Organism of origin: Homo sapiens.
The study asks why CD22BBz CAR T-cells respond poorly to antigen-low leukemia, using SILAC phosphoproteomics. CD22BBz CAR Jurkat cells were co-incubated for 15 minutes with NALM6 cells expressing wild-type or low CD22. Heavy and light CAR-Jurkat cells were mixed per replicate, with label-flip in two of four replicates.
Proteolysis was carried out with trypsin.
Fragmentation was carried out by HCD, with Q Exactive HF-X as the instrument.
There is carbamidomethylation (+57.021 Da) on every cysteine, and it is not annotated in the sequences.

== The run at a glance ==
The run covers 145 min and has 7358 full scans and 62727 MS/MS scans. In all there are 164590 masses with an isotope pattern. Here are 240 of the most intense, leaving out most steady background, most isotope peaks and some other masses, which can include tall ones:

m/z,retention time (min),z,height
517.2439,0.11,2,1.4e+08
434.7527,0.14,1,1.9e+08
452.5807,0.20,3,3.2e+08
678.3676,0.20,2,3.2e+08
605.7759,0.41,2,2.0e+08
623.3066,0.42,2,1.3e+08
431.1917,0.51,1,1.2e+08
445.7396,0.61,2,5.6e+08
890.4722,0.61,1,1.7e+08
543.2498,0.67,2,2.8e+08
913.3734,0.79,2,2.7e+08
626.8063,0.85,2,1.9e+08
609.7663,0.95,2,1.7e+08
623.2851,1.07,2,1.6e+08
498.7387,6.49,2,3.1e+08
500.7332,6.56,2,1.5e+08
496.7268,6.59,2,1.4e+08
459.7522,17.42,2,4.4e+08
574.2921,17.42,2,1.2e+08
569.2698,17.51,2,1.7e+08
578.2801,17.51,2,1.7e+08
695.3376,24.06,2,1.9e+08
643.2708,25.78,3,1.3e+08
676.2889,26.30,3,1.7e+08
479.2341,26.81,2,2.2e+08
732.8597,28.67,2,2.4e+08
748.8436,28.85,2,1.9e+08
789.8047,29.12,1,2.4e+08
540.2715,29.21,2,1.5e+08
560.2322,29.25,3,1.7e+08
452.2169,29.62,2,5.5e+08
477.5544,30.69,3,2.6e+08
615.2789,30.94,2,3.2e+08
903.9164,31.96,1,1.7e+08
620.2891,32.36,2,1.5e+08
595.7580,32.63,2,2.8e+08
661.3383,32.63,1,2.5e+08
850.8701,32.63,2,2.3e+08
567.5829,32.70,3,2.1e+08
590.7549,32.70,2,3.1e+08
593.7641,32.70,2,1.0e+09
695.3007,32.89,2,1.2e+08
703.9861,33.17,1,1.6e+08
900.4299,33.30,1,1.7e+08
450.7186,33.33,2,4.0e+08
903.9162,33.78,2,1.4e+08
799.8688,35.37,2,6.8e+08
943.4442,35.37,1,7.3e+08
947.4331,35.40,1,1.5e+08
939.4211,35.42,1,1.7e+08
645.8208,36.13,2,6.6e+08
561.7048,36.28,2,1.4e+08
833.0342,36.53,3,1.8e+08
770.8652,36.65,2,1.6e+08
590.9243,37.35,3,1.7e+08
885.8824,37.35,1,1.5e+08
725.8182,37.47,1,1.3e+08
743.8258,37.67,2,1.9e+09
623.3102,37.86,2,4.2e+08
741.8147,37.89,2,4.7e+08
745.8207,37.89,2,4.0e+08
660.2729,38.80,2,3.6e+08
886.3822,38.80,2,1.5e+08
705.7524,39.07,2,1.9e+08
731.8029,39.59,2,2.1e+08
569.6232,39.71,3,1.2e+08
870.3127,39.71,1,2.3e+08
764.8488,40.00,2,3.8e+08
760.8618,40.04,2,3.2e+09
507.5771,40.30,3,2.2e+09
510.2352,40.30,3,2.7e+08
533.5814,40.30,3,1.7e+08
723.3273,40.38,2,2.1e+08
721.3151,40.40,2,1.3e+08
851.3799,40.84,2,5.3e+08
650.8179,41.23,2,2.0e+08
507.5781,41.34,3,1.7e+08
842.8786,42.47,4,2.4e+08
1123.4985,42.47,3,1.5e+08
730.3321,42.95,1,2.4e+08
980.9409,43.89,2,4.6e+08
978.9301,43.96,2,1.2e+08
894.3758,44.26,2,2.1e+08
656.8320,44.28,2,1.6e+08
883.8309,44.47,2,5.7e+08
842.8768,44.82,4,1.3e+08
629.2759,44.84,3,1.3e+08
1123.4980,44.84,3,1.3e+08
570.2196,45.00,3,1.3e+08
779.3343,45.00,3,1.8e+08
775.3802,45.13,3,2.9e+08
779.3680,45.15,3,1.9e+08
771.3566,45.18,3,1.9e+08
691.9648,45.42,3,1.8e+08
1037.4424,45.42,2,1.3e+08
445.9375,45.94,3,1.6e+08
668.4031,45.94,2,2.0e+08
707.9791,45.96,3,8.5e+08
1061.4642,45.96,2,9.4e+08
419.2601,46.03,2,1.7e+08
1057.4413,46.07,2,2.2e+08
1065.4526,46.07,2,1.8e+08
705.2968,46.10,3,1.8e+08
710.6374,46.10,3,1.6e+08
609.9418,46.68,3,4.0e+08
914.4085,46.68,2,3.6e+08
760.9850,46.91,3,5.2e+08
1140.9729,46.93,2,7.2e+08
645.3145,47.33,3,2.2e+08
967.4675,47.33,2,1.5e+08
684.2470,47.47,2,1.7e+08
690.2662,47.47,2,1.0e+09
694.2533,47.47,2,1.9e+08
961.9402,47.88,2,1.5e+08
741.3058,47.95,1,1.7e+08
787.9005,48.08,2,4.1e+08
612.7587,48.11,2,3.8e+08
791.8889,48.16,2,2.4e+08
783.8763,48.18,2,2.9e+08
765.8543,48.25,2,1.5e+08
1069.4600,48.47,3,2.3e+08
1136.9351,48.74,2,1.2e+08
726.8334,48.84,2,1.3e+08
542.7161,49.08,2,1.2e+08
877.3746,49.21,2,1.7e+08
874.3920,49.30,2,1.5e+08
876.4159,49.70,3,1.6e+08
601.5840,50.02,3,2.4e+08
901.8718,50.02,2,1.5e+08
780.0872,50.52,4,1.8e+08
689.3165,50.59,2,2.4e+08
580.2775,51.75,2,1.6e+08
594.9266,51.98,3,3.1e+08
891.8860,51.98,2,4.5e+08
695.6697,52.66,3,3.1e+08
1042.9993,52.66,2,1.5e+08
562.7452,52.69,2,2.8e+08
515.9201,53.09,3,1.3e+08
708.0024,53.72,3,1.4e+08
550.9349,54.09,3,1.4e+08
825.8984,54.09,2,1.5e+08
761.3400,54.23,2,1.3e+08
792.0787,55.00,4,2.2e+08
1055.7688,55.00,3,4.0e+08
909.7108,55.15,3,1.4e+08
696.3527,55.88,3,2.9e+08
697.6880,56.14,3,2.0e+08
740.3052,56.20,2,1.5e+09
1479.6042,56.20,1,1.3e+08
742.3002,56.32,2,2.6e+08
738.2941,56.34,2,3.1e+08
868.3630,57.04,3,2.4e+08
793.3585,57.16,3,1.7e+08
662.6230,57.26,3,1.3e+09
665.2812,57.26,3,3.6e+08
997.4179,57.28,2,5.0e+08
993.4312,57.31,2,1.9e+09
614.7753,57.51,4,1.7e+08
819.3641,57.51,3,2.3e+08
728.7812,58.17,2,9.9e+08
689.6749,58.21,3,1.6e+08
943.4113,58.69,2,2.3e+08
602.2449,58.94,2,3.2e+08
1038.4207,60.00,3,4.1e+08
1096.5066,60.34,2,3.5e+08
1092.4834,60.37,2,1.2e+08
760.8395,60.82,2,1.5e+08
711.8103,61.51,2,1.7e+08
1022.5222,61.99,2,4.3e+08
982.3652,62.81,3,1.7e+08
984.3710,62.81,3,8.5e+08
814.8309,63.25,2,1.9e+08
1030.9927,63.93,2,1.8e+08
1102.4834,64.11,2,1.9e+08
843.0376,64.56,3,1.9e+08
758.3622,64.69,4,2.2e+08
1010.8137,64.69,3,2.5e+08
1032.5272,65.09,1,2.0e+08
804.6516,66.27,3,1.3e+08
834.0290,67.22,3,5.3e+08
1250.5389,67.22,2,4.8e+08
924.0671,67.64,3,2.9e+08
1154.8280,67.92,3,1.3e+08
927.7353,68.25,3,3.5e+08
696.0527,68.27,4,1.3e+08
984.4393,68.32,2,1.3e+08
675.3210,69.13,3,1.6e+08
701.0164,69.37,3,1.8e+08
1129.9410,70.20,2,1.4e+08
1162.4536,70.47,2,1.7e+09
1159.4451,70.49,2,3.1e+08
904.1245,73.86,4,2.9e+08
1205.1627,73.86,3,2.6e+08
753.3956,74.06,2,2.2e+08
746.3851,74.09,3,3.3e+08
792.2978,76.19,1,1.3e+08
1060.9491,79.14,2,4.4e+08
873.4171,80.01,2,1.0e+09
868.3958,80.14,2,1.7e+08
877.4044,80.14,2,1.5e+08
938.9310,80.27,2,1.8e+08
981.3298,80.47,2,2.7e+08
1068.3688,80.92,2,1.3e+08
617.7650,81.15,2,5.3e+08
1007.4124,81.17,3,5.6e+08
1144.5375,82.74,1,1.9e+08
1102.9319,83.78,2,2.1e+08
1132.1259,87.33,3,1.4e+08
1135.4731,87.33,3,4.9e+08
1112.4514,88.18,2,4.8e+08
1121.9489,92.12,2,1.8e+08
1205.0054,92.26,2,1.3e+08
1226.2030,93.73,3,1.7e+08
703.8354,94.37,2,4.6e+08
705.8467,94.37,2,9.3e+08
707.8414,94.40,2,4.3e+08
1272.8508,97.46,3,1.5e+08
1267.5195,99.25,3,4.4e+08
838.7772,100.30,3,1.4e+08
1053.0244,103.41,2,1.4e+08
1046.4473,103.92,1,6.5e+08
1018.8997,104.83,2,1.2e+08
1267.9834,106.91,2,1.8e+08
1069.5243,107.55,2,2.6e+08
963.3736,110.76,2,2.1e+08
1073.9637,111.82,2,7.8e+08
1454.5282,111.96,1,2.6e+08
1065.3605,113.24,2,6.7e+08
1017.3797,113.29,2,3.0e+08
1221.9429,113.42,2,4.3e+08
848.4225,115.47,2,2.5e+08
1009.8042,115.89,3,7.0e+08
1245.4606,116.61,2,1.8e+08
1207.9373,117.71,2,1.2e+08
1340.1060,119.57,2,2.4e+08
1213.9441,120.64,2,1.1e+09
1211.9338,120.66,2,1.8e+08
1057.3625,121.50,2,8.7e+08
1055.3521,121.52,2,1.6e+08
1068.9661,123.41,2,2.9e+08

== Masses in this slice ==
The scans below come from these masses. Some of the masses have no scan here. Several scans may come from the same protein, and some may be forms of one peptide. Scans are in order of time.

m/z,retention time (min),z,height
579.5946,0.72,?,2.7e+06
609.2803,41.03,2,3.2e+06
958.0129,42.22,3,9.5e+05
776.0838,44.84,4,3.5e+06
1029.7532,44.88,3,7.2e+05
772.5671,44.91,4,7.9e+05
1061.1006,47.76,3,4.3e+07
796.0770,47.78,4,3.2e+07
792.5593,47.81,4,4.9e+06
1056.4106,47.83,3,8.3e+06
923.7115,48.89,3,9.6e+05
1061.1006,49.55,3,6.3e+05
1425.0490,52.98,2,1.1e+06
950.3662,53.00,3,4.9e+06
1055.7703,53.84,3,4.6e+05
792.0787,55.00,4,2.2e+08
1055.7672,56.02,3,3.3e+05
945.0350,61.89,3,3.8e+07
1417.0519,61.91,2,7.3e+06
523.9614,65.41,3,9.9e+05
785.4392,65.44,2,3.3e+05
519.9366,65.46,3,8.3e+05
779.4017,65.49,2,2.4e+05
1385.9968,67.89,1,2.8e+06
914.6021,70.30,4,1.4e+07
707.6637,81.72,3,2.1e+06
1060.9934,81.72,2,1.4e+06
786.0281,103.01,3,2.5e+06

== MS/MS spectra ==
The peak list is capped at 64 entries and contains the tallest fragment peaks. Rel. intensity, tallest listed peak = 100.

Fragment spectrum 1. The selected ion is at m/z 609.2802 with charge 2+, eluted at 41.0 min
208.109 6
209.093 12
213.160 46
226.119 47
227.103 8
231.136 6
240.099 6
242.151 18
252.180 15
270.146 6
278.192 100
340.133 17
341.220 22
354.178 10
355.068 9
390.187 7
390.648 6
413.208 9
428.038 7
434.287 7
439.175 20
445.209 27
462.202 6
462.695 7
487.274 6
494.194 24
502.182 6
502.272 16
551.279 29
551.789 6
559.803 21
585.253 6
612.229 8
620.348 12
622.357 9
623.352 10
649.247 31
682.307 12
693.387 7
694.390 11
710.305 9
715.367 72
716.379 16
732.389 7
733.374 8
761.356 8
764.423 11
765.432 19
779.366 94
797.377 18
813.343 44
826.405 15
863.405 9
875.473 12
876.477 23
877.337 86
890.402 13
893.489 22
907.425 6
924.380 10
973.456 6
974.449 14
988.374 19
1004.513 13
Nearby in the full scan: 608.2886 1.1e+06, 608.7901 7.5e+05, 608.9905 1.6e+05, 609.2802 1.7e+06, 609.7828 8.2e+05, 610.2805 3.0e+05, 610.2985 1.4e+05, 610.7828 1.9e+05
Assignments:
| m/z | ion |
|---|---|
| 278.192 | y2 |
| 649.247 | y5 |
| 390.648 | y6++ |
| 877.337 | y7 |
| 439.175 | y7++ |
| 213.160 | b2 |
| 341.220 | b3 |
| 585.253 | y5-CH4SO |
| 682.307 | y6-H3PO4 |
| 779.366 | y7-H3PO4 |
| 813.343 | y7-CH4SO |
| 390.187 | y7-H3PO4++ |
| 907.425 | y8-H3PO4 |
| 988.374 | y8-NH3 |
| 494.194 | y8-H2O++ |
| 226.119 | QP internal |
| 242.151 | IQ internal |
ID: VIQPMGM(ox)S(ph)PR(+6) (almost certain, 98%)
Source protein: Chaperone Ric-8A (RIC8A, Q9NPQ8)

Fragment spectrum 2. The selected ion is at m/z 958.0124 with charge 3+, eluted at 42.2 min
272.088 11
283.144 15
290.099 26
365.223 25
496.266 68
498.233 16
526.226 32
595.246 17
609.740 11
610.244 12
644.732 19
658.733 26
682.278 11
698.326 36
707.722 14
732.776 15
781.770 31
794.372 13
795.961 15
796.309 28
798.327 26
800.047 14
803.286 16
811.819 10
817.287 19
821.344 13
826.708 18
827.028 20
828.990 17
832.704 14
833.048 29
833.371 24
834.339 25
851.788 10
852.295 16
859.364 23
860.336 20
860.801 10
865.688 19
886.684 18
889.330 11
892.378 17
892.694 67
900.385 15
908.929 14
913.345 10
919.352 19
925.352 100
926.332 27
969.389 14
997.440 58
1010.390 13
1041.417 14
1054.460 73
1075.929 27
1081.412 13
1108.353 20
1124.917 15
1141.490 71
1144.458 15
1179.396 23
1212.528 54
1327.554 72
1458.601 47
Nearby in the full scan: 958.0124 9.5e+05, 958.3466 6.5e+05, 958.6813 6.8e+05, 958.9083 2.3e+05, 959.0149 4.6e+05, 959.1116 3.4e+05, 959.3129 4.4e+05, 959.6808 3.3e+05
Assignments:
| m/z | ion |
|---|---|
| 365.223 | y3 |
| 496.266 | y4 |
| 698.326 | y6 |
| 900.385 | y8 |
| 997.440 | y9 |
| 1054.460 | y10 |
| 1141.490 | y11 |
| 1212.528 | y12 |
| 1327.554 | y13 |
| 1458.601 | y14 |
| 798.327 | y15++ |
| 290.099 | b3 |
| 526.226 | b5 |
| 707.722 | b13++ |
| 969.389 | y19-H3PO4++ |
| 1041.417 | y21-H3PO4++ |
| 1081.412 | y21-H2O++ |
| 1124.917 | y22-H3PO4++ |
| 272.088 | b3-H2O |
| 595.246 | b6-H3PO4 |
| 682.278 | b7-H3PO4 |
| 1108.353 | b11-H3PO4 |
| 1179.396 | b12-H3PO4 |
| 658.733 | b13-H3PO4++ |
| 781.770 | b15-H3PO4++ |
| 817.287 | b16-H3PO4++ |
| 860.801 | b17-H3PO4++ |
| 498.233 | a5 |
| 925.352 | parent-H3PO4+++ |
ID: SSDVHS(ph)SGS(ph)SDAHMDASGPSDSDMPSR(+6) (about even, 40%) / SSDVHS(ph)SGSS(ph)DAHMDASGPSDSDMPSR(+6) (less likely, 35%) / SSDVHSS(ph)GSS(ph)DAHMDASGPSDSDMPSR(+6) (less likely, 10%) / SSDVHSS(ph)GS(ph)SDAHMDASGPSDSDMPSR(+6) (less likely, 10%)
The fragments leave the site open.
Source protein: U2 snRNP-associated SURP motif-containing protein (U2SURP, O15042)

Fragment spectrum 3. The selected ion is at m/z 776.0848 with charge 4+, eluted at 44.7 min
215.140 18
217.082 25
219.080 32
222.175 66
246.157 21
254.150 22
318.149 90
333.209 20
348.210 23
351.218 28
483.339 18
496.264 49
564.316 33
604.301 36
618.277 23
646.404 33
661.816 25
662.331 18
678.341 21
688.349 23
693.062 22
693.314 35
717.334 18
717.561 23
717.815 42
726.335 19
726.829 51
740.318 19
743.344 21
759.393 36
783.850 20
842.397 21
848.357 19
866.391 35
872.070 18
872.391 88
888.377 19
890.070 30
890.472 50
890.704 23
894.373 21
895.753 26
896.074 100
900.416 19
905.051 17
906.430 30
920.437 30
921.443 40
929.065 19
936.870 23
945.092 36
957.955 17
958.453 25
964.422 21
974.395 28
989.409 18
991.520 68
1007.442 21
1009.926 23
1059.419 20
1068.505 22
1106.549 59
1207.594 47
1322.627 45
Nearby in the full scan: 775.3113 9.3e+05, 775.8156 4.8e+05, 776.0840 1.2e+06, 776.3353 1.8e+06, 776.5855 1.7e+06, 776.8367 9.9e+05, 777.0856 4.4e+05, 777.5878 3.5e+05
Assignments:
| m/z | ion |
|---|---|
| 222.175 | y2 |
| 351.218 | y3 |
| 483.339 | y4 |
| 646.404 | y5 |
| 890.472 | y7 |
| 991.520 | y8 |
| 496.264 | y8++ |
| 1106.549 | y9 |
| 1207.594 | y10 |
| 604.301 | y10++ |
| 1322.627 | y11 |
| 661.816 | y11++ |
| 726.335 | y12++ |
| 783.850 | y13++ |
| 905.051 | y23+++ |
| 318.149 | b3 |
| 333.209 | y3-H2O |
| 717.334 | y12-H2O++ |
| 964.422 | y16-H3PO4++ |
| 254.150 | b3-CH4SO |
| 348.210 | AGGR(+6) internal |
ID: GLM(ox)AGGR(+6)PEGQYS(ph)EDEDTDTDEYK(+4)EAK(+4) (highly likely, 90%) / GLM(ox)AGGR(+6)PEGQY(ph)SEDEDTDTDEYK(+4)EAK(+4) (less likely, 5%)
The fragments leave the site open.
Source protein: Chaperone Ric-8A (RIC8A, Q9NPQ8)

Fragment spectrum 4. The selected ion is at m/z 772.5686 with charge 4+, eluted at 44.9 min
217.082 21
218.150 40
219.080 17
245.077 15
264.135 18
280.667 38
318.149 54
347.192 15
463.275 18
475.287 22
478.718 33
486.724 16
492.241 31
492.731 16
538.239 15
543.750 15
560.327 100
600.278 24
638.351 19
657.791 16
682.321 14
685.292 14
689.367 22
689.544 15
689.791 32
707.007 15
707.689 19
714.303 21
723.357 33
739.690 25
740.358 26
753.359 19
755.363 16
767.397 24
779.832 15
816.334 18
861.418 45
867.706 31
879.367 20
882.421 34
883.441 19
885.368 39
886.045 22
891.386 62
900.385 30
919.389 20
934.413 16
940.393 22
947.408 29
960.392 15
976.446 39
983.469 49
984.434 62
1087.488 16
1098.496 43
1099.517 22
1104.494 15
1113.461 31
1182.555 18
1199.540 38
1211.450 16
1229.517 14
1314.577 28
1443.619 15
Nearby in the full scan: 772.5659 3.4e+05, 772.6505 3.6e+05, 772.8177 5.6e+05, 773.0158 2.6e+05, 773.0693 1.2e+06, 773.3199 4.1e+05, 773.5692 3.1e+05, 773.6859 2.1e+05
Assignments:
| m/z | ion |
|---|---|
| 218.150 | y2 |
| 347.192 | y3 |
| 475.287 | y4 |
| 638.351 | y5 |
| 767.397 | y6 |
| 882.421 | y7 |
| 983.469 | y8 |
| 492.241 | y8++ |
| 1098.496 | y9 |
| 1199.540 | y10 |
| 600.278 | y10++ |
| 1314.577 | y11 |
| 657.791 | y11++ |
| 1443.619 | y12 |
| 779.832 | y13++ |
| 318.149 | b3 |
| 960.392 | y16-H3PO4++ |
ID: GLM(ox)AGGRPEGQYS(ph)EDEDTDTDEYKEAK (highly likely, 95%)
Source protein: Chaperone Ric-8A (RIC8A, Q9NPQ8)

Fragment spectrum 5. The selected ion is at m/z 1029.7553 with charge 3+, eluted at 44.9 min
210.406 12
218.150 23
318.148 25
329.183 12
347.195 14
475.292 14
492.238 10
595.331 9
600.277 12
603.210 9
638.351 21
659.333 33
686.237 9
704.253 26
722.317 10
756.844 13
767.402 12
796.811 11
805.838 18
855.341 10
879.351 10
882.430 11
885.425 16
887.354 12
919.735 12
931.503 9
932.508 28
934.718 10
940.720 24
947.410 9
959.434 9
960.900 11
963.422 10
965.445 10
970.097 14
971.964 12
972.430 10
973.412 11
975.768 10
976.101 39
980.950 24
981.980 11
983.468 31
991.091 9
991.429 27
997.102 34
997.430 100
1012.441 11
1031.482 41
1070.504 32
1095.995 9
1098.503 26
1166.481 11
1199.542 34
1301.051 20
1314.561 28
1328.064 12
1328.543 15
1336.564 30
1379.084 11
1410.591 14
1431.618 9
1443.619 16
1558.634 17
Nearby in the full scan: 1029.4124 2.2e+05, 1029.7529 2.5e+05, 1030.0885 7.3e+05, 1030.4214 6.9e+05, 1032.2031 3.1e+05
Same neutral mass as scan 4, at another charge and at about the same time. Recurring here: scan 4's y7, y8, y8++, y9, y10, y10++, y11 and y12.
Assignments:
| m/z | ion |
|---|---|
| 218.150 | y2 |
| 347.195 | y3 |
| 475.292 | y4 |
| 638.351 | y5 |
| 767.402 | y6 |
| 882.430 | y7 |
| 983.468 | y8 |
| 492.238 | y8++ |
| 1098.503 | y9 |
| 1199.542 | y10 |
| 600.277 | y10++ |
| 1314.561 | y11 |
| 1443.619 | y12 |
| 722.317 | y12++ |
| 1558.634 | y13 |
| 318.148 | b3 |
| 659.333 | b7 |
| 885.425 | b9 |
| 1070.504 | b11 |
| 887.354 | b16++ |
| 329.183 | y3-H2O |
| 965.445 | y8-H2O |
| 1301.051 | y23-H3PO4++ |
| 1336.564 | y24-H3PO4++ |
| 595.331 | b7-CH4SO |
| 1431.618 | b14-H3PO4 |
| 997.102 | parent-H3PO4+++ |
| 997.430 | parent-H3PO4+++ iso1 |
ID: GLM(ox)AGGRPEGQYS(ph)EDEDTDTDEYKEAK (almost certain, 99%)
Source protein: Chaperone Ric-8A (RIC8A, Q9NPQ8)

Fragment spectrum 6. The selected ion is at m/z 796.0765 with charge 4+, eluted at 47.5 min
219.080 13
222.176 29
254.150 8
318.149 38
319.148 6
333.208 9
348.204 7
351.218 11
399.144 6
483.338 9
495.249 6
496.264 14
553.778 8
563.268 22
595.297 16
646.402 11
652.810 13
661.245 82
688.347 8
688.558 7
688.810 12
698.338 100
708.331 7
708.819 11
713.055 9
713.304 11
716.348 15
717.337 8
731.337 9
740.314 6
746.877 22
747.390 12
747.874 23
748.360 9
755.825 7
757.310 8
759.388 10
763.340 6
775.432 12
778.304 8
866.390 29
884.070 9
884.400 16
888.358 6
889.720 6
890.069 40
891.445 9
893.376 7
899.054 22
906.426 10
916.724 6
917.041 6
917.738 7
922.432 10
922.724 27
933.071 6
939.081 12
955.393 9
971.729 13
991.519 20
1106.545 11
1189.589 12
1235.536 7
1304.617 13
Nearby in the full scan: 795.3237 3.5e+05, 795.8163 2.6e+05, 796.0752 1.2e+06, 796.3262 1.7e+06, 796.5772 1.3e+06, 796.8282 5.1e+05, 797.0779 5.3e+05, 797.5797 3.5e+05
Relative to scan 3, this peptide measures about 79.97 Da heavier. Recurring here: scan 3's b3, y2, y3, y4, y5, y8, y8++ and y9.
Assignments:
| m/z | ion |
|---|---|
| 222.176 | y2 |
| 351.218 | y3 |
| 483.338 | y4 |
| 646.402 | y5 |
| 991.519 | y8 |
| 496.264 | y8++ |
| 1106.545 | y9 |
| 553.778 | y9++ |
| 888.358 | y14++ |
| 955.393 | y24+++ |
| 318.149 | b3 |
| 891.445 | b9 |
| 333.208 | y3-H2O |
| 1189.589 | y10-H3PO4 |
| 595.297 | y10-H3PO4++ |
| 1304.617 | y11-H3PO4 |
| 652.810 | y11-H3PO4++ |
| 717.337 | y12-H3PO4++ |
| 757.310 | y12-H2O++ |
| 254.150 | b3-CH4SO |
ID: GLM(ox)AGGR(+6)PEGQYS(ph)EDEDT(ph)DTDEYK(+4)EAK(+4) (highly likely, 85%) / GLM(ox)AGGR(+6)PEGQY(ph)SEDEDT(ph)DTDEYK(+4)EAK(+4) (less likely, 15%)
The fragments leave the site open.
Source protein: Chaperone Ric-8A (RIC8A, Q9NPQ8)

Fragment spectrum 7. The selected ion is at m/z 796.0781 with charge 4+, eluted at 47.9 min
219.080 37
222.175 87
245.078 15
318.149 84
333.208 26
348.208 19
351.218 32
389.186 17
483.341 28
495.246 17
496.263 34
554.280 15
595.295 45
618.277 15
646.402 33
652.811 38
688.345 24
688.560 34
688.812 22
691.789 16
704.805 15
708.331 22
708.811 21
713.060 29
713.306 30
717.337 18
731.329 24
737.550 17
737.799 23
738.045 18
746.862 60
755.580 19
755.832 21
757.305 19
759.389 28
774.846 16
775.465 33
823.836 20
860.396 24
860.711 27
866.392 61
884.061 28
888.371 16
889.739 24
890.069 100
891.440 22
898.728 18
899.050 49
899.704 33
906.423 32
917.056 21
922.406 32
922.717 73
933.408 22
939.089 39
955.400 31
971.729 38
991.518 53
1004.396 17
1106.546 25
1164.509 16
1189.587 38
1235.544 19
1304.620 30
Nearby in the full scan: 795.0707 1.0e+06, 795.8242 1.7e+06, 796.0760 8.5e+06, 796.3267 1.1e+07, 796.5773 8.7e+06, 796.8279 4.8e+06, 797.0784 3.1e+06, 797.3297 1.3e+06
The same precursor as scan 6 and at about the same time. Recurring here: scan 6's b9, y2, y3, y4, y5, y8, y8++ and y9.
Assignments:
| m/z | ion |
|---|---|
| 222.175 | y2 |
| 351.218 | y3 |
| 483.341 | y4 |
| 646.402 | y5 |
| 991.518 | y8 |
| 496.263 | y8++ |
| 1106.546 | y9 |
| 823.836 | y13++ |
| 1004.396 | y25+++ |
| 318.149 | b3 |
| 389.186 | b4 |
| 891.440 | b9 |
| 333.208 | y3-H2O |
| 1189.587 | y10-H3PO4 |
| 595.295 | y10-H3PO4++ |
| 1304.620 | y11-H3PO4 |
| 652.811 | y11-H3PO4++ |
| 717.337 | y12-H3PO4++ |
| 757.305 | y12-H2O++ |
| 774.846 | y13-H3PO4++ |
| 348.208 | AGGR(+6) internal |
| 554.280 | EYK(+4)E internal |
ID: GLM(ox)AGGR(+6)PEGQYS(ph)EDEDT(ph)DTDEYK(+4)EAK(+4) (about even, 60%) / GLM(ox)AGGR(+6)PEGQY(ph)SEDEDT(ph)DTDEYK(+4)EAK(+4) (about even, 40%)
The fragments leave the site open.
Source protein: Chaperone Ric-8A (RIC8A, Q9NPQ8)

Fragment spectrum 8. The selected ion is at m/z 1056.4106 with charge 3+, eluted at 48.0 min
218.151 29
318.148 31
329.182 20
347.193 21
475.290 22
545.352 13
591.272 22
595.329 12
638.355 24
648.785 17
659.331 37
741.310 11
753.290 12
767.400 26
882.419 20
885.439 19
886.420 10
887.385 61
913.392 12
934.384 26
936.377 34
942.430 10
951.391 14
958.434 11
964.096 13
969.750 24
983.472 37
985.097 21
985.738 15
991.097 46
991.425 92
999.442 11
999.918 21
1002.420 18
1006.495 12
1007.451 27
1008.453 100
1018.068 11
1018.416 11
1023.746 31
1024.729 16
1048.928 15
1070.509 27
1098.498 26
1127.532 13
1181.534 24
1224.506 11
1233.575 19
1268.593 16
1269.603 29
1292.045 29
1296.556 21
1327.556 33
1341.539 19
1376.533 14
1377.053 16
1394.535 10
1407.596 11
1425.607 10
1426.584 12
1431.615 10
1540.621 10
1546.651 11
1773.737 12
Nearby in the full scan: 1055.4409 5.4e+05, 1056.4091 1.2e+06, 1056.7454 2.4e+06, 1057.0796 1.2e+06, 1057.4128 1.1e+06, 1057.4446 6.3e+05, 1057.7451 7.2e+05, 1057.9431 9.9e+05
Relative to scan 4, the neutral mass is about 79.96 Da heavier. Shared peaks include that scan's y2, y3, y4, y5, y6, y7, y8 and y9. Shifted by that mass: that scan's y11 to 1394.535.
Assignments:
| m/z | ion |
|---|---|
| 218.151 | y2 |
| 347.193 | y3 |
| 475.290 | y4 |
| 638.355 | y5 |
| 767.400 | y6 |
| 882.419 | y7 |
| 983.472 | y8 |
| 1098.498 | y9 |
| 1394.535 | y11 |
| 318.148 | b3 |
| 659.331 | b7 |
| 885.439 | b9 |
| 1070.509 | b11 |
| 1233.575 | b12 |
| 329.182 | y3-H2O |
| 1181.534 | y10-H3PO4 |
| 591.272 | y10-H3PO4++ |
| 1296.556 | y11-H3PO4 |
| 1376.533 | y11-H2O |
| 648.785 | y11-H3PO4++ |
| 1425.607 | y12-H3PO4 |
| 753.290 | y12-H2O++ |
| 1540.621 | y13-H3PO4 |
| 595.329 | b7-CH4SO |
| 1546.651 | b15-H3PO4 |
| 1023.746 | parent-H3PO4+++ |
ID: GLM(ox)AGGRPEGQYS(ph)EDEDT(ph)DTDEYKEAK (almost certain, 98%)
Source protein: Chaperone Ric-8A (RIC8A, Q9NPQ8)

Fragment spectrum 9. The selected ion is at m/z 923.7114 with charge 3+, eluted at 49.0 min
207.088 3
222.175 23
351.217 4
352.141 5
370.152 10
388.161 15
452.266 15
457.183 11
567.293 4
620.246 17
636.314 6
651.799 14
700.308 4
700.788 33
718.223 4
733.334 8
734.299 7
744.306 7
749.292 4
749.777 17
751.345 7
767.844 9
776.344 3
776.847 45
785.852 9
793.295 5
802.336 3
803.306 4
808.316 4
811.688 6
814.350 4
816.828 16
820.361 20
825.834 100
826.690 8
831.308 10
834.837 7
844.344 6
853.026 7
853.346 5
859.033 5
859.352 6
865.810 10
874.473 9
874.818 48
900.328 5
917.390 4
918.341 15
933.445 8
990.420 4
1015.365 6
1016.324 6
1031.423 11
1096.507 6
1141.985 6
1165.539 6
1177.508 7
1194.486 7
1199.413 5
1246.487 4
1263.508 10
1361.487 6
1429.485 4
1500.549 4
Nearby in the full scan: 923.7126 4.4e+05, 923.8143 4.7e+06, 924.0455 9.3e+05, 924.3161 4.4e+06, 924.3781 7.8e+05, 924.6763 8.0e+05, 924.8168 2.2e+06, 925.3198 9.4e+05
Assignments: no ion series assigned
ID: not identified

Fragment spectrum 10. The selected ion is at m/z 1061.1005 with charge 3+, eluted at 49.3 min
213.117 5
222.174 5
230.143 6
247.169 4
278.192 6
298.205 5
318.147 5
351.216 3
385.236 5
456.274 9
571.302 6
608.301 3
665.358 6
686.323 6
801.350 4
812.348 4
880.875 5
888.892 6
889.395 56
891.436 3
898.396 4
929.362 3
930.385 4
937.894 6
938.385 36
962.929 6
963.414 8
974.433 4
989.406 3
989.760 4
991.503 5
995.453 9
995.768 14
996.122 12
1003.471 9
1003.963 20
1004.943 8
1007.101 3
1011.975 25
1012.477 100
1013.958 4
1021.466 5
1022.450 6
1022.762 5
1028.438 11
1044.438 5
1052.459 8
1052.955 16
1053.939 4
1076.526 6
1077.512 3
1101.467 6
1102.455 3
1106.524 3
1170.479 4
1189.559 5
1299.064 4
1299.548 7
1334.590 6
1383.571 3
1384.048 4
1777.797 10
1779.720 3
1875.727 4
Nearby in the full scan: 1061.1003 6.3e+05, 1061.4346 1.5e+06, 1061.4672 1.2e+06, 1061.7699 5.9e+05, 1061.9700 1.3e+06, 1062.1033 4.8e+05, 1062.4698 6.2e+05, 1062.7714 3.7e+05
The same neutral mass as scan 6, at another charge, but 2 min later. Recurring here: scan 6's b3, b9, y2, y3, y8 and y9.
Assignments:
| m/z | ion |
|---|---|
| 222.174 | y2 |
| 351.216 | y3 |
| 991.503 | y8 |
| 1106.524 | y9 |
| 318.147 | b3 |
| 665.358 | b7 |
| 891.436 | b9 |
| 1076.526 | b11 |
| 1779.720 | b16 |
| 1189.559 | y10-H3PO4 |
| 1383.571 | y24-H3PO4++ |
| 1028.438 | parent-H3PO4+++ |
ID: GLM(ox)AGGR(+6)PEGQYS(ph)EDEDT(ph)DTDEYK(+4)EAK(+4) (about even, 60%) / GLM(ox)AGGR(+6)PEGQY(ph)SEDEDT(ph)DTDEYK(+4)EAK(+4) (less likely, 15%) / GLM(ox)AGGR(+6)PEGQY(ph)S(ph)EDEDTDTDEYK(+4)EAK(+4) (less likely, 10%) / none of these (less likely, 15%)
The fragments leave the site open.
Source protein: Chaperone Ric-8A (RIC8A, Q9NPQ8)

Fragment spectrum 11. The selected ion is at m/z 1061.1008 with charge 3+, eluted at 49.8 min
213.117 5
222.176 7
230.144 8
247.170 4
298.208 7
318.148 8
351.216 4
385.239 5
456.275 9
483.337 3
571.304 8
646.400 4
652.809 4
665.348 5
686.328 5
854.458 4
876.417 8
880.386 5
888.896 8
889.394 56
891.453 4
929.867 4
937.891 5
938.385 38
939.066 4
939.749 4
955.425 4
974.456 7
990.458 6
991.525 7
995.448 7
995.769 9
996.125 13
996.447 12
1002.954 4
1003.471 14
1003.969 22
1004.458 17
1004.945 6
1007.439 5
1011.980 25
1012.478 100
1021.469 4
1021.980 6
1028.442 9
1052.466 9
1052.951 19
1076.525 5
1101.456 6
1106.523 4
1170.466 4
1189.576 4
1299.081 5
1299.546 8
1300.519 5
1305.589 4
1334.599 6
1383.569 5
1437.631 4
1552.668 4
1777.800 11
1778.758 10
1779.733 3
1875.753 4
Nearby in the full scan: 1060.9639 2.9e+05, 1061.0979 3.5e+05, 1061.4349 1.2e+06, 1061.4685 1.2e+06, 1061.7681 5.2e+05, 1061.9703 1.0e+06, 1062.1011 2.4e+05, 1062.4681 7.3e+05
Same neutral mass as scan 6, at another charge, but 2 min later. Shared peaks include scan 6's b3, b9, y2, y3, y4, y5 and y8.
Assignments:
| m/z | ion |
|---|---|
| 222.176 | y2 |
| 351.216 | y3 |
| 483.337 | y4 |
| 646.400 | y5 |
| 991.525 | y8 |
| 318.148 | b3 |
| 665.348 | b7 |
| 891.453 | b9 |
| 1076.525 | b11 |
| 1189.576 | y10-H3PO4 |
| 652.809 | y11-H3PO4++ |
| 1383.569 | y24-H3PO4++ |
| 1437.631 | b14-H3PO4 |
| 1552.668 | b15-H3PO4 |
| 1028.442 | parent-H3PO4+++ |
ID: GLM(ox)AGGR(+6)PEGQYS(ph)EDEDT(ph)DTDEYK(+4)EAK(+4) (more likely than not, 75%) / GLM(ox)AGGR(+6)PEGQYS(ph)EDEDTDT(ph)DEYK(+4)EAK(+4) (less likely, 5%) / GLM(ox)AGGR(+6)PEGQY(ph)SEDEDT(ph)DTDEYK(+4)EAK(+4) (less likely, 5%)
The fragments leave the site open.
Source protein: Chaperone Ric-8A (RIC8A, Q9NPQ8)

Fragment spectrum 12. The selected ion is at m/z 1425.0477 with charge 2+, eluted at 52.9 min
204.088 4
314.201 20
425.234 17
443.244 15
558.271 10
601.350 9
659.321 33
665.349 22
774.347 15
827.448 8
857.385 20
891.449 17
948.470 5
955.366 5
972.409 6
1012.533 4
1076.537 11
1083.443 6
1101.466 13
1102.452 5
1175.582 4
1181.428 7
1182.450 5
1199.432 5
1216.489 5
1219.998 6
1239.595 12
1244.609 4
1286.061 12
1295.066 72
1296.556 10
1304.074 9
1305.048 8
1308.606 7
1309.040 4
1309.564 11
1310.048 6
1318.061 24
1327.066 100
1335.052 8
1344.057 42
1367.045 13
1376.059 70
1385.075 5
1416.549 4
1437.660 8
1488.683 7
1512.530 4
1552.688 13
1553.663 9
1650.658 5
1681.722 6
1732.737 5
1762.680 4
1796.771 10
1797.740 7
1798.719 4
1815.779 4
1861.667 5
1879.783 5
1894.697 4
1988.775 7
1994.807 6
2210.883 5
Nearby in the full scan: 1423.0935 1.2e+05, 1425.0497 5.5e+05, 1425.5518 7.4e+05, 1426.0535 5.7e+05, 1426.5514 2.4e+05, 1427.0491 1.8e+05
Relative to scan 6, this peptide measures about 332.20 Da lighter. The peaks in common include scan 6's b9. Shifted by that mass: that scan's y5 to 314.201 (y2 here), y8 to 659.321 (y5 here), y9 to 774.347 (y6 here).
Assignments:
| m/z | ion |
|---|---|
| 314.201 | y2 |
| 443.244 | y3 |
| 558.271 | y4 |
| 659.321 | y5 |
| 774.347 | y6 |
| 955.366 | y7 |
| 1199.432 | y9 |
| 665.349 | b7 |
| 891.449 | b9 |
| 948.470 | b10 |
| 1076.537 | b11 |
| 1239.595 | b12 |
| 1650.658 | b15 |
| 425.234 | y3-H2O |
| 857.385 | y7-H3PO4 |
| 972.409 | y8-H3PO4 |
| 1101.466 | y9-H3PO4 |
| 1181.428 | y9-H2O |
| 1216.489 | y10-H3PO4 |
| 1512.530 | y12-H3PO4 |
| 601.350 | b7-CH4SO |
| 827.448 | b9-CH4SO |
| 1012.533 | b11-CH4SO |
| 1308.606 | b13-H3PO4 |
| 1437.660 | b14-H3PO4 |
| 1552.688 | b15-H3PO4 |
| 1681.722 | b16-H3PO4 |
| 1762.680 | b16-NH3 |
| 1376.059 | parent-H3PO4++ |
ID: GLM(ox)AGGR(+6)PEGQYS(ph)EDEDT(ph)DTDEYK(+4) (almost certain, 99%)
Source protein: Chaperone Ric-8A (RIC8A, Q9NPQ8)

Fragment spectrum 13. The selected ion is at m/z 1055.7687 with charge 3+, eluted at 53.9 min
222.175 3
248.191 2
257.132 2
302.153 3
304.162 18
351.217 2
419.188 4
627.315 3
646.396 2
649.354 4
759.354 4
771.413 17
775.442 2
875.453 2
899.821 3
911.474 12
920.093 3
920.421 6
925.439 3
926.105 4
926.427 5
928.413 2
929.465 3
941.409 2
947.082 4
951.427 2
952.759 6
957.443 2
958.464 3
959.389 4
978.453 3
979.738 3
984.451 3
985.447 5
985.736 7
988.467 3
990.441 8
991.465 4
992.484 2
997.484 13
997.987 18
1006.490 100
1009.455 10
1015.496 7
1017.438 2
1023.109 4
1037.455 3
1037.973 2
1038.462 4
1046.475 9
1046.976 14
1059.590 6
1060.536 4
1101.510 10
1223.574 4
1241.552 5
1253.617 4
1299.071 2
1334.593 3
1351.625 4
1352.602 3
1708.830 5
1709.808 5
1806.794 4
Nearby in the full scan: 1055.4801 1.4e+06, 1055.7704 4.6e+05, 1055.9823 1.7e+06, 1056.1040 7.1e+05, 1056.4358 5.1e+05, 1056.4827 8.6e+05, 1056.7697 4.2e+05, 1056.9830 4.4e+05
Assignments:
| m/z | ion |
|---|---|
| 222.175 | y2 |
| 351.217 | y3 |
| 646.396 | y5 |
| 775.442 | y6 |
| 302.153 | b3 |
| 649.354 | b7 |
| 875.453 | b9 |
| 1060.536 | b11 |
| 1223.574 | b12 |
| 941.409 | b18-H3PO4++ |
| 1023.109 | parent-H3PO4+++ |
ID: GLMAGGR(+6)PEGQYS(ph)EDEDTDT(ph)DEYK(+4)EAK(+4) (less likely, 35%) / GLMAGGR(+6)PEGQYS(ph)EDEDT(ph)DTDEYK(+4)EAK(+4) (less likely, 25%) / GLMAGGR(+6)PEGQYSEDEDT(ph)DT(ph)DEYK(+4)EAK(+4) (less likely, 20%) / none of these (less likely, 20%)
The fragments leave the site open.
Source protein: Chaperone Ric-8A (RIC8A, Q9NPQ8)

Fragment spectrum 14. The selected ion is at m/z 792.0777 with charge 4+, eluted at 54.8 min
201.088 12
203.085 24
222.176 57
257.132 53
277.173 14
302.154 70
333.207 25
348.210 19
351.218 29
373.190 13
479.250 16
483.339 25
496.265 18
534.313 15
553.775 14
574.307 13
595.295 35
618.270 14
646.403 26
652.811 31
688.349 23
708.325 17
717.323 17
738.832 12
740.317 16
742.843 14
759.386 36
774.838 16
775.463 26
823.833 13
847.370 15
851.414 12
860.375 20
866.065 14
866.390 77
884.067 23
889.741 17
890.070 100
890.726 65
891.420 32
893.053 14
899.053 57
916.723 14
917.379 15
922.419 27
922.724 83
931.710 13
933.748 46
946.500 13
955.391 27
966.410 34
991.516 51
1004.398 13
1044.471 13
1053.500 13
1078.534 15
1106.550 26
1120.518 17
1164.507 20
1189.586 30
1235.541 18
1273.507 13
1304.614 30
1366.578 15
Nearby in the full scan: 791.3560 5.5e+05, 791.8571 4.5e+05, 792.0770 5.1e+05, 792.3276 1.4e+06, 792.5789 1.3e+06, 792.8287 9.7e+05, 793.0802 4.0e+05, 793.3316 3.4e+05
Compared with scan 6, this peptide measures about 16.00 Da lighter. The peaks in common include scan 6's y3, y4, y5, y8, y8++, y9, y9++ and y24+++. Shifted by that mass: scan 6's b3 to 302.154.
Assignments:
| m/z | ion |
|---|---|
| 222.176 | y2 |
| 351.218 | y3 |
| 483.339 | y4 |
| 646.403 | y5 |
| 991.516 | y8 |
| 496.265 | y8++ |
| 1106.550 | y9 |
| 553.775 | y9++ |
| 823.833 | y13++ |
| 931.710 | y23+++ |
| 955.391 | y24+++ |
| 302.154 | b3 |
| 373.190 | b4 |
| 333.207 | y3-H2O |
| 1189.586 | y10-H3PO4 |
| 595.295 | y10-H3PO4++ |
| 1304.614 | y11-H3PO4 |
| 652.811 | y11-H3PO4++ |
| 717.323 | y12-H3PO4++ |
| 774.838 | y13-H3PO4++ |
| 1004.398 | y16-H3PO4++ |
| 277.173 | GGR(+6) internal |
| 348.210 | AGGR(+6) internal |
ID: GLMAGGR(+6)PEGQYS(ph)EDEDT(ph)DTDEYK(+4)EAK(+4) (more likely than not, 70%) / GLMAGGR(+6)PEGQY(ph)SEDEDT(ph)DTDEYK(+4)EAK(+4) (less likely, 25%)
The fragments leave the site open.
Source protein: Chaperone Ric-8A (RIC8A, Q9NPQ8)

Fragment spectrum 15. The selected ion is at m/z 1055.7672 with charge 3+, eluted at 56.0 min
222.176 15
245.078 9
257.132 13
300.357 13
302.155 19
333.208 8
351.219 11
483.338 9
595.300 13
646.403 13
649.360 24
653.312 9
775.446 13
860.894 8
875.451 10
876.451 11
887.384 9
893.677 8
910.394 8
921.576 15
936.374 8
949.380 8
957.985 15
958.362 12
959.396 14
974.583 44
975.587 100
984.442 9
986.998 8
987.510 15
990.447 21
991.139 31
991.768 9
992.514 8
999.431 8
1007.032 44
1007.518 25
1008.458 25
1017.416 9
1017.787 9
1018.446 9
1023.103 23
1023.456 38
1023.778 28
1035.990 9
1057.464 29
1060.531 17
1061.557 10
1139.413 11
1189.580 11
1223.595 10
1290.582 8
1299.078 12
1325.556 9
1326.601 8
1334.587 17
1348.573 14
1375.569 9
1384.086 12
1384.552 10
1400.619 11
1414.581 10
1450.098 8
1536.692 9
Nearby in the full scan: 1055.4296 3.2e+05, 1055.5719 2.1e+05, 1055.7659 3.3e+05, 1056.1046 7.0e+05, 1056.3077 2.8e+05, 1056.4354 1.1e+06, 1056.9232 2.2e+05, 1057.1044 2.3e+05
Relative to scan 6, this peptide measures about 16.00 Da lighter. The peaks in common include that scan's y2, y3, y4 and y5. Moved by the same mass: scan 6's b3 to 302.155, b9 to 875.451.
Assignments:
| m/z | ion |
|---|---|
| 222.176 | y2 |
| 351.219 | y3 |
| 483.338 | y4 |
| 646.403 | y5 |
| 775.446 | y6 |
| 302.155 | b3 |
| 649.360 | b7 |
| 875.451 | b9 |
| 1060.531 | b11 |
| 1223.595 | b12 |
| 333.208 | y3-H2O |
| 1189.580 | y10-H3PO4 |
| 595.300 | y10-H3PO4++ |
| 1536.692 | b15-H3PO4 |
| 1023.103 | parent-H3PO4+++ |
| 876.451 | b9 iso1 |
ID: GLMAGGR(+6)PEGQYS(ph)EDEDT(ph)DTDEYK(+4)EAK(+4) (about even, 60%) / GLMAGGR(+6)PEGQYS(ph)EDEDTDT(ph)DEYK(+4)EAK(+4) (less likely, 30%)
The fragments leave the site open.
Source protein: Chaperone Ric-8A (RIC8A, Q9NPQ8)

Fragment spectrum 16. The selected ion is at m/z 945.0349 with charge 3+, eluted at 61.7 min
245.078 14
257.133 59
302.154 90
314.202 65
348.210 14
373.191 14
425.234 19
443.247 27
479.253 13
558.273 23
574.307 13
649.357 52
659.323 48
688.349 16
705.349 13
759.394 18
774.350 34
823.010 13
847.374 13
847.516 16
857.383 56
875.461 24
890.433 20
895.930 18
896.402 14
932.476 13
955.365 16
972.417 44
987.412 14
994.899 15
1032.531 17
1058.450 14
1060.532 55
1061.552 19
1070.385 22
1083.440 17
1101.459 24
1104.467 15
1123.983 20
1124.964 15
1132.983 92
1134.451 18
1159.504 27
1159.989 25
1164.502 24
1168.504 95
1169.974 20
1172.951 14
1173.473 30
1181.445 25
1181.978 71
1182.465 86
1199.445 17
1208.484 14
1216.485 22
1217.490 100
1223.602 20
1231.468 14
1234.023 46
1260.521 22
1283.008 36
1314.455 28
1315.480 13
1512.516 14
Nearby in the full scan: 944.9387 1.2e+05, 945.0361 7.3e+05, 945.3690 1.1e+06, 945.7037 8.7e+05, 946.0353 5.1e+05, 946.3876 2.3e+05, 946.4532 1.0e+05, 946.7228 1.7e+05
Against scan 12, the neutral mass is about 16.00 Da lighter. Recurring here: scan 12's y2, y3, y4, y5, y6, y7 and y9. Shifted by that mass: scan 12's b7 to 649.357, b9 to 875.461, b10 to 932.476, b11 to 1060.532, b12 to 1223.602.
Assignments:
| m/z | ion |
|---|---|
| 314.202 | y2 |
| 443.247 | y3 |
| 558.273 | y4 |
| 659.323 | y5 |
| 774.350 | y6 |
| 955.365 | y7 |
| 1070.385 | y8 |
| 1199.445 | y9 |
| 1314.455 | y10 |
| 302.154 | b3 |
| 373.191 | b4 |
| 649.357 | b7 |
| 875.461 | b9 |
| 932.476 | b10 |
| 1060.532 | b11 |
| 1223.602 | b12 |
| 425.234 | y3-H2O |
| 857.383 | y7-H3PO4 |
| 972.417 | y8-H3PO4 |
| 1101.459 | y9-H3PO4 |
| 1216.485 | y10-H3PO4 |
| 1512.516 | y12-H3PO4 |
| 1124.964 | y18-H3PO4++ |
| 1181.978 | y20-H3PO4++ |
| 1217.490 | y21-H3PO4++ |
| 1283.008 | y22-H3PO4++ |
| 245.078 | ED internal |
| 348.210 | AGGR(+6) internal |
ID: GLMAGGR(+6)PEGQYS(ph)EDEDT(ph)DTDEYK(+4) (almost certain, 98%)
Source protein: Chaperone Ric-8A (RIC8A, Q9NPQ8)

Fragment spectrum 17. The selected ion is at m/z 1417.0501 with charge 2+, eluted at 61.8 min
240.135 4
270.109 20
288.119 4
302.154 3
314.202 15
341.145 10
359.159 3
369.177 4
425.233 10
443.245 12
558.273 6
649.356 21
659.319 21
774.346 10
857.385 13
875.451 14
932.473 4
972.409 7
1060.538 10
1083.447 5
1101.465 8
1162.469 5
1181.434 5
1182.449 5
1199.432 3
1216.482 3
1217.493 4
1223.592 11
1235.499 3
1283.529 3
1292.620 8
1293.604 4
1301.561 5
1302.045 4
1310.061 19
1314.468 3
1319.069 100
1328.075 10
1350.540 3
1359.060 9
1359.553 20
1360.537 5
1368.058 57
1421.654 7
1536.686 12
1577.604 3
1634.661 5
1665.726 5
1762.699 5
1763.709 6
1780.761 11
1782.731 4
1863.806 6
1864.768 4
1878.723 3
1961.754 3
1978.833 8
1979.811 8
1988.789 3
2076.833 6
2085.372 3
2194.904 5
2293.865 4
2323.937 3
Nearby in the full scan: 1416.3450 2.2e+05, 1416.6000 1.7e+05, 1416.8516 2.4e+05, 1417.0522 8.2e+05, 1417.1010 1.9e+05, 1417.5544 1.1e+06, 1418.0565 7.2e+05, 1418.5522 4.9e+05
Same neutral mass as scan 16, at another charge and at about the same time. The peaks in common include scan 16's b12, y2, y3, y4, y5, y6, y9 and y10.
Assignments:
| m/z | ion |
|---|---|
| 314.202 | y2 |
| 443.245 | y3 |
| 558.273 | y4 |
| 659.319 | y5 |
| 774.346 | y6 |
| 1199.432 | y9 |
| 1314.468 | y10 |
| 302.154 | b3 |
| 649.356 | b7 |
| 875.451 | b9 |
| 932.473 | b10 |
| 1060.538 | b11 |
| 1223.592 | b12 |
| 1634.661 | b15 |
| 1763.709 | b16 |
| 1878.723 | b17 |
| 425.233 | y3-H2O |
| 857.385 | y7-H3PO4 |
| 972.409 | y8-H3PO4 |
| 1216.482 | y10-H3PO4 |
| 1217.493 | y21-H3PO4++ |
| 1292.620 | b13-H3PO4 |
| 1421.654 | b14-H3PO4 |
| 1536.686 | b15-H3PO4 |
| 1665.726 | b16-H3PO4 |
| 1780.761 | b17-H3PO4 |
| 1368.058 | parent-H3PO4++ |
ID: GLMAGGR(+6)PEGQYS(ph)EDEDT(ph)DTDEYK(+4) (almost certain, 99%)
Source protein: Chaperone Ric-8A (RIC8A, Q9NPQ8)

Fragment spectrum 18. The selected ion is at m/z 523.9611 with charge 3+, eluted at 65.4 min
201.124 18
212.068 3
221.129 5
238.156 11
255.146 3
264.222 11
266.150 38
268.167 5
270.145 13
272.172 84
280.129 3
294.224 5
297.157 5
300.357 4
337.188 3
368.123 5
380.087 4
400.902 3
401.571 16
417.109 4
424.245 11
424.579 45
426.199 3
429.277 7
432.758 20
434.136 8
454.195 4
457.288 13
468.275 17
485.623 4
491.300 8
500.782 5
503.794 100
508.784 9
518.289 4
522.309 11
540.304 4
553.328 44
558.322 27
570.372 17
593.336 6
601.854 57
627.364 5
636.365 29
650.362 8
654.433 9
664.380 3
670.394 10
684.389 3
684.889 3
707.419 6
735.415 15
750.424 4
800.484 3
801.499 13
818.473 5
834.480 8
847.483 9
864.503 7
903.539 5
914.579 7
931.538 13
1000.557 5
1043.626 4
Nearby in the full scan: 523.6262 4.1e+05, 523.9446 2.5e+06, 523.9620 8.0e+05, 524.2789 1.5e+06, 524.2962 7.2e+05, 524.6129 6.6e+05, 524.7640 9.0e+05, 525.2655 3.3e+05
Assignments:
| m/z | ion |
|---|---|
| 264.222 | y2 |
| 522.309 | y4 |
| 654.433 | y5 |
| 801.499 | y6 |
| 914.579 | y7 |
| 1043.626 | y8 |
| 627.364 | y10-NH3++ |
| 670.394 | y11-H3PO4++ |
| 429.277 | b4-H3PO4 |
| 558.322 | b5-H3PO4 |
| 818.473 | b7-H3PO4 |
| 491.300 | parent-H3PO4+++ |
| 518.289 | parent-NH3+++ |
ID: K(+4)S(ph)NLELFK(+4)EELK(+4) (highly likely, 90%)
Source protein: U2 snRNP-associated SURP motif-containing protein (U2SURP, O15042)

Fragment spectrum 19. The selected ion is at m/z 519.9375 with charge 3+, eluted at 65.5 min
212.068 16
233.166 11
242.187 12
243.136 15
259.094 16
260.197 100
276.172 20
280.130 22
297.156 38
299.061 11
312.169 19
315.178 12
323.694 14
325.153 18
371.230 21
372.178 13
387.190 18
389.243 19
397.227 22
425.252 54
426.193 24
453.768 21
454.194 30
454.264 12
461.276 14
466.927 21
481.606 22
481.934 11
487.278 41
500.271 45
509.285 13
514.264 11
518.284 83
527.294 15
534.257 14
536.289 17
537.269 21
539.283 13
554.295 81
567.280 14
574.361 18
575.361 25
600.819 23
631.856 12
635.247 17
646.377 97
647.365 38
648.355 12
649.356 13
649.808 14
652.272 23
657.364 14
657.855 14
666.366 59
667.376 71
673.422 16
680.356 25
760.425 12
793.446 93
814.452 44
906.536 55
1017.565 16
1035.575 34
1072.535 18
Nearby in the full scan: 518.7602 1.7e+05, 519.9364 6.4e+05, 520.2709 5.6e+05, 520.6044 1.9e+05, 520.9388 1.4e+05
Assignments:
| m/z | ion |
|---|---|
| 260.197 | y2 |
| 389.243 | y3 |
| 518.284 | y4 |
| 646.377 | y5 |
| 323.694 | y5++ |
| 793.446 | y6 |
| 397.227 | y6++ |
| 906.536 | y7 |
| 453.768 | y7++ |
| 1035.575 | y8 |
| 631.856 | y10++ |
| 652.272 | b5 |
| 649.808 | b10++ |
| 242.187 | y2-H2O |
| 371.230 | y3-H2O |
| 500.271 | y4-H2O |
| 315.178 | y5-NH3++ |
| 1017.565 | y8-H2O |
| 509.285 | y8-H2O++ |
| 666.366 | y11-H3PO4++ |
| 312.169 | b3-H3PO4 |
| 425.252 | b4-H3PO4 |
| 554.295 | b5-H3PO4 |
| 635.247 | b5-NH3 |
| 667.376 | b6-H3PO4 |
| 814.452 | b7-H3PO4 |
| 536.289 | b9-H3PO4++ |
| 600.819 | b10-H3PO4++ |
| 657.364 | b11-H3PO4++ |
| 487.278 | parent-H3PO4+++ |
| 514.264 | parent-NH3+++ |
| 243.136 | LE internal |
| 259.094 | EE internal |
| 276.172 | FK internal |
| 372.178 | EEL internal |
| 387.190 | KEE internal |
| 534.257 | FKEE internal |
ID: KS(ph)NLELFKEELK (almost certain, 99%)
Source protein: U2 snRNP-associated SURP motif-containing protein (U2SURP, O15042)

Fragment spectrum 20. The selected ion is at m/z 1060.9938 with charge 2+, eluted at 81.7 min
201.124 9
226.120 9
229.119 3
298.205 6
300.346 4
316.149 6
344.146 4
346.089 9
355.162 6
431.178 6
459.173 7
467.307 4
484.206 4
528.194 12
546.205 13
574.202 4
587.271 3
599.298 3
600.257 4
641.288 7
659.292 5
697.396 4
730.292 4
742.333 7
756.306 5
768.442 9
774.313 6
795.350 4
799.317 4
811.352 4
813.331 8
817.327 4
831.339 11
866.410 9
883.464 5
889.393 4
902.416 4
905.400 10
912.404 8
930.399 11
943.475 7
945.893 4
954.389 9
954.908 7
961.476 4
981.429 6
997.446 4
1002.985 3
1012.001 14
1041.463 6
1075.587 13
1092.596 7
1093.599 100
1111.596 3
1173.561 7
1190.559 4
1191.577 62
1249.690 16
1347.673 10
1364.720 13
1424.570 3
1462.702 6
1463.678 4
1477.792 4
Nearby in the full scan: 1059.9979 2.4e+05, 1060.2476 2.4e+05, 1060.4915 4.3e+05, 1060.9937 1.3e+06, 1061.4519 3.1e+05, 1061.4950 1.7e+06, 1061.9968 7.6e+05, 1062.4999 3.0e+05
Assignments:
| m/z | ion |
|---|---|
| 866.410 | y7 |
| 981.429 | y8 |
| 1191.577 | y10 |
| 1347.673 | y12 |
| 1462.702 | y13 |
| 201.124 | b2 |
| 316.149 | b3 |
| 431.178 | b4 |
| 546.205 | b5 |
| 659.292 | b6 |
| 774.313 | b7 |
| 831.339 | b8 |
| 930.399 | b9 |
| 467.307 | y4-H3PO4 |
| 697.396 | y6-H3PO4 |
| 768.442 | y7-H3PO4 |
| 883.464 | y8-H3PO4 |
| 1093.599 | y10-H3PO4 |
| 1173.561 | y10-H2O |
| 1249.690 | y12-H3PO4 |
| 1364.720 | y13-H3PO4 |
| 1477.792 | y14-H3PO4 |
| 528.194 | b5-H2O |
| 641.288 | b6-H2O |
| 756.306 | b7-H2O |
| 813.331 | b8-H2O |
| 912.404 | b9-H2O |
| 902.416 | a9 |
| 1012.001 | parent-H3PO4++ |
| 229.119 | LD internal |
| 344.146 | LDD internal |
| 346.089 | DDD internal |
| 459.173 | LDDD internal |
ID: SLDDDLDGVPLDATEDS(ph)K(+4)K(+4) (highly likely, 95%)
Source protein: U2 snRNP-associated SURP motif-containing protein (U2SURP, O15042)

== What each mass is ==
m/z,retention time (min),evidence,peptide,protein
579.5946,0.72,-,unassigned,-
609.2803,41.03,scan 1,VIQPMGM(ox)S(ph)PR(+6),RIC8A
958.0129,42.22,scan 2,SSDVHS(ph)SGS(ph)SDAHMDASGPSDSDMPSR(+6) (site uncertain),U2SURP
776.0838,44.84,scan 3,GLM(ox)AGGR(+6)PEGQYS(ph)EDEDTDTDEYK(+4)EAK(+4) (site uncertain),RIC8A
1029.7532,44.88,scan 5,GLM(ox)AGGRPEGQYS(ph)EDEDTDTDEYKEAK,RIC8A
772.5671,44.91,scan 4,GLM(ox)AGGRPEGQYS(ph)EDEDTDTDEYKEAK,RIC8A
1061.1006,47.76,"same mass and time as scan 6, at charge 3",GLM(ox)AGGR(+6)PEGQYS(ph)EDEDT(ph)DTDEYK(+4)EAK(+4) (site uncertain),RIC8A
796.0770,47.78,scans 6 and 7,GLM(ox)AGGR(+6)PEGQYS(ph)EDEDT(ph)DTDEYK(+4)EAK(+4) (site uncertain),RIC8A
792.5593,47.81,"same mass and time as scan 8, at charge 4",GLM(ox)AGGRPEGQYS(ph)EDEDT(ph)DTDEYKEAK,RIC8A
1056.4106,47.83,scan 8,GLM(ox)AGGRPEGQYS(ph)EDEDT(ph)DTDEYKEAK,RIC8A
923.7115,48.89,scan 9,unassigned,-
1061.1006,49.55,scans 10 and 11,GLM(ox)AGGR(+6)PEGQYS(ph)EDEDT(ph)DTDEYK(+4)EAK(+4) (site uncertain),RIC8A
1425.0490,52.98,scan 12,GLM(ox)AGGR(+6)PEGQYS(ph)EDEDT(ph)DTDEYK(+4),RIC8A
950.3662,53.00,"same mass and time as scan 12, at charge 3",GLM(ox)AGGR(+6)PEGQYS(ph)EDEDT(ph)DTDEYK(+4),RIC8A
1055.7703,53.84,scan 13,GLMAGGR(+6)PEGQYS(ph)EDEDTDT(ph)DEYK(+4)EAK(+4) (site uncertain),RIC8A
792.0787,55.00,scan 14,GLMAGGR(+6)PEGQYS(ph)EDEDT(ph)DTDEYK(+4)EAK(+4) (site uncertain),RIC8A
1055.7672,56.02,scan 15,GLMAGGR(+6)PEGQYS(ph)EDEDT(ph)DTDEYK(+4)EAK(+4) (site uncertain),RIC8A
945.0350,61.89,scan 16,GLMAGGR(+6)PEGQYS(ph)EDEDT(ph)DTDEYK(+4),RIC8A
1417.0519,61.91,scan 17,GLMAGGR(+6)PEGQYS(ph)EDEDT(ph)DTDEYK(+4),RIC8A
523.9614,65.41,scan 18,K(+4)S(ph)NLELFK(+4)EELK(+4),U2SURP
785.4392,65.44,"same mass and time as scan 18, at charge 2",K(+4)S(ph)NLELFK(+4)EELK(+4),U2SURP
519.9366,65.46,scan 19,KS(ph)NLELFKEELK,U2SURP
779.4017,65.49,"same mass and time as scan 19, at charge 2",KS(ph)NLELFKEELK,U2SURP
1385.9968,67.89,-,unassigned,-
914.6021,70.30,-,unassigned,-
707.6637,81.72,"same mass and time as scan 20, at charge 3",SLDDDLDGVPLDATEDS(ph)K(+4)K(+4),U2SURP
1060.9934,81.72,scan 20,SLDDDLDGVPLDATEDS(ph)K(+4)K(+4),U2SURP
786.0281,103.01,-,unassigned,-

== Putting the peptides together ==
- Scans 1, 3, 4, 5, 6, 7, 8, 10, 11, 12, 13, 14, 15, 16 and 17: 3 peptides of Chaperone Ric-8A (RIC8A, Q9NPQ8). These scans cover residues 424-450 and 495-504 of its 531 residues.
- Scans 2, 18, 19 and 20: 3 peptides of U2 snRNP-associated SURP motif-containing protein (U2SURP, O15042). These scans cover residues 18-44, 201-212 and 731-749 of its 1029 residues.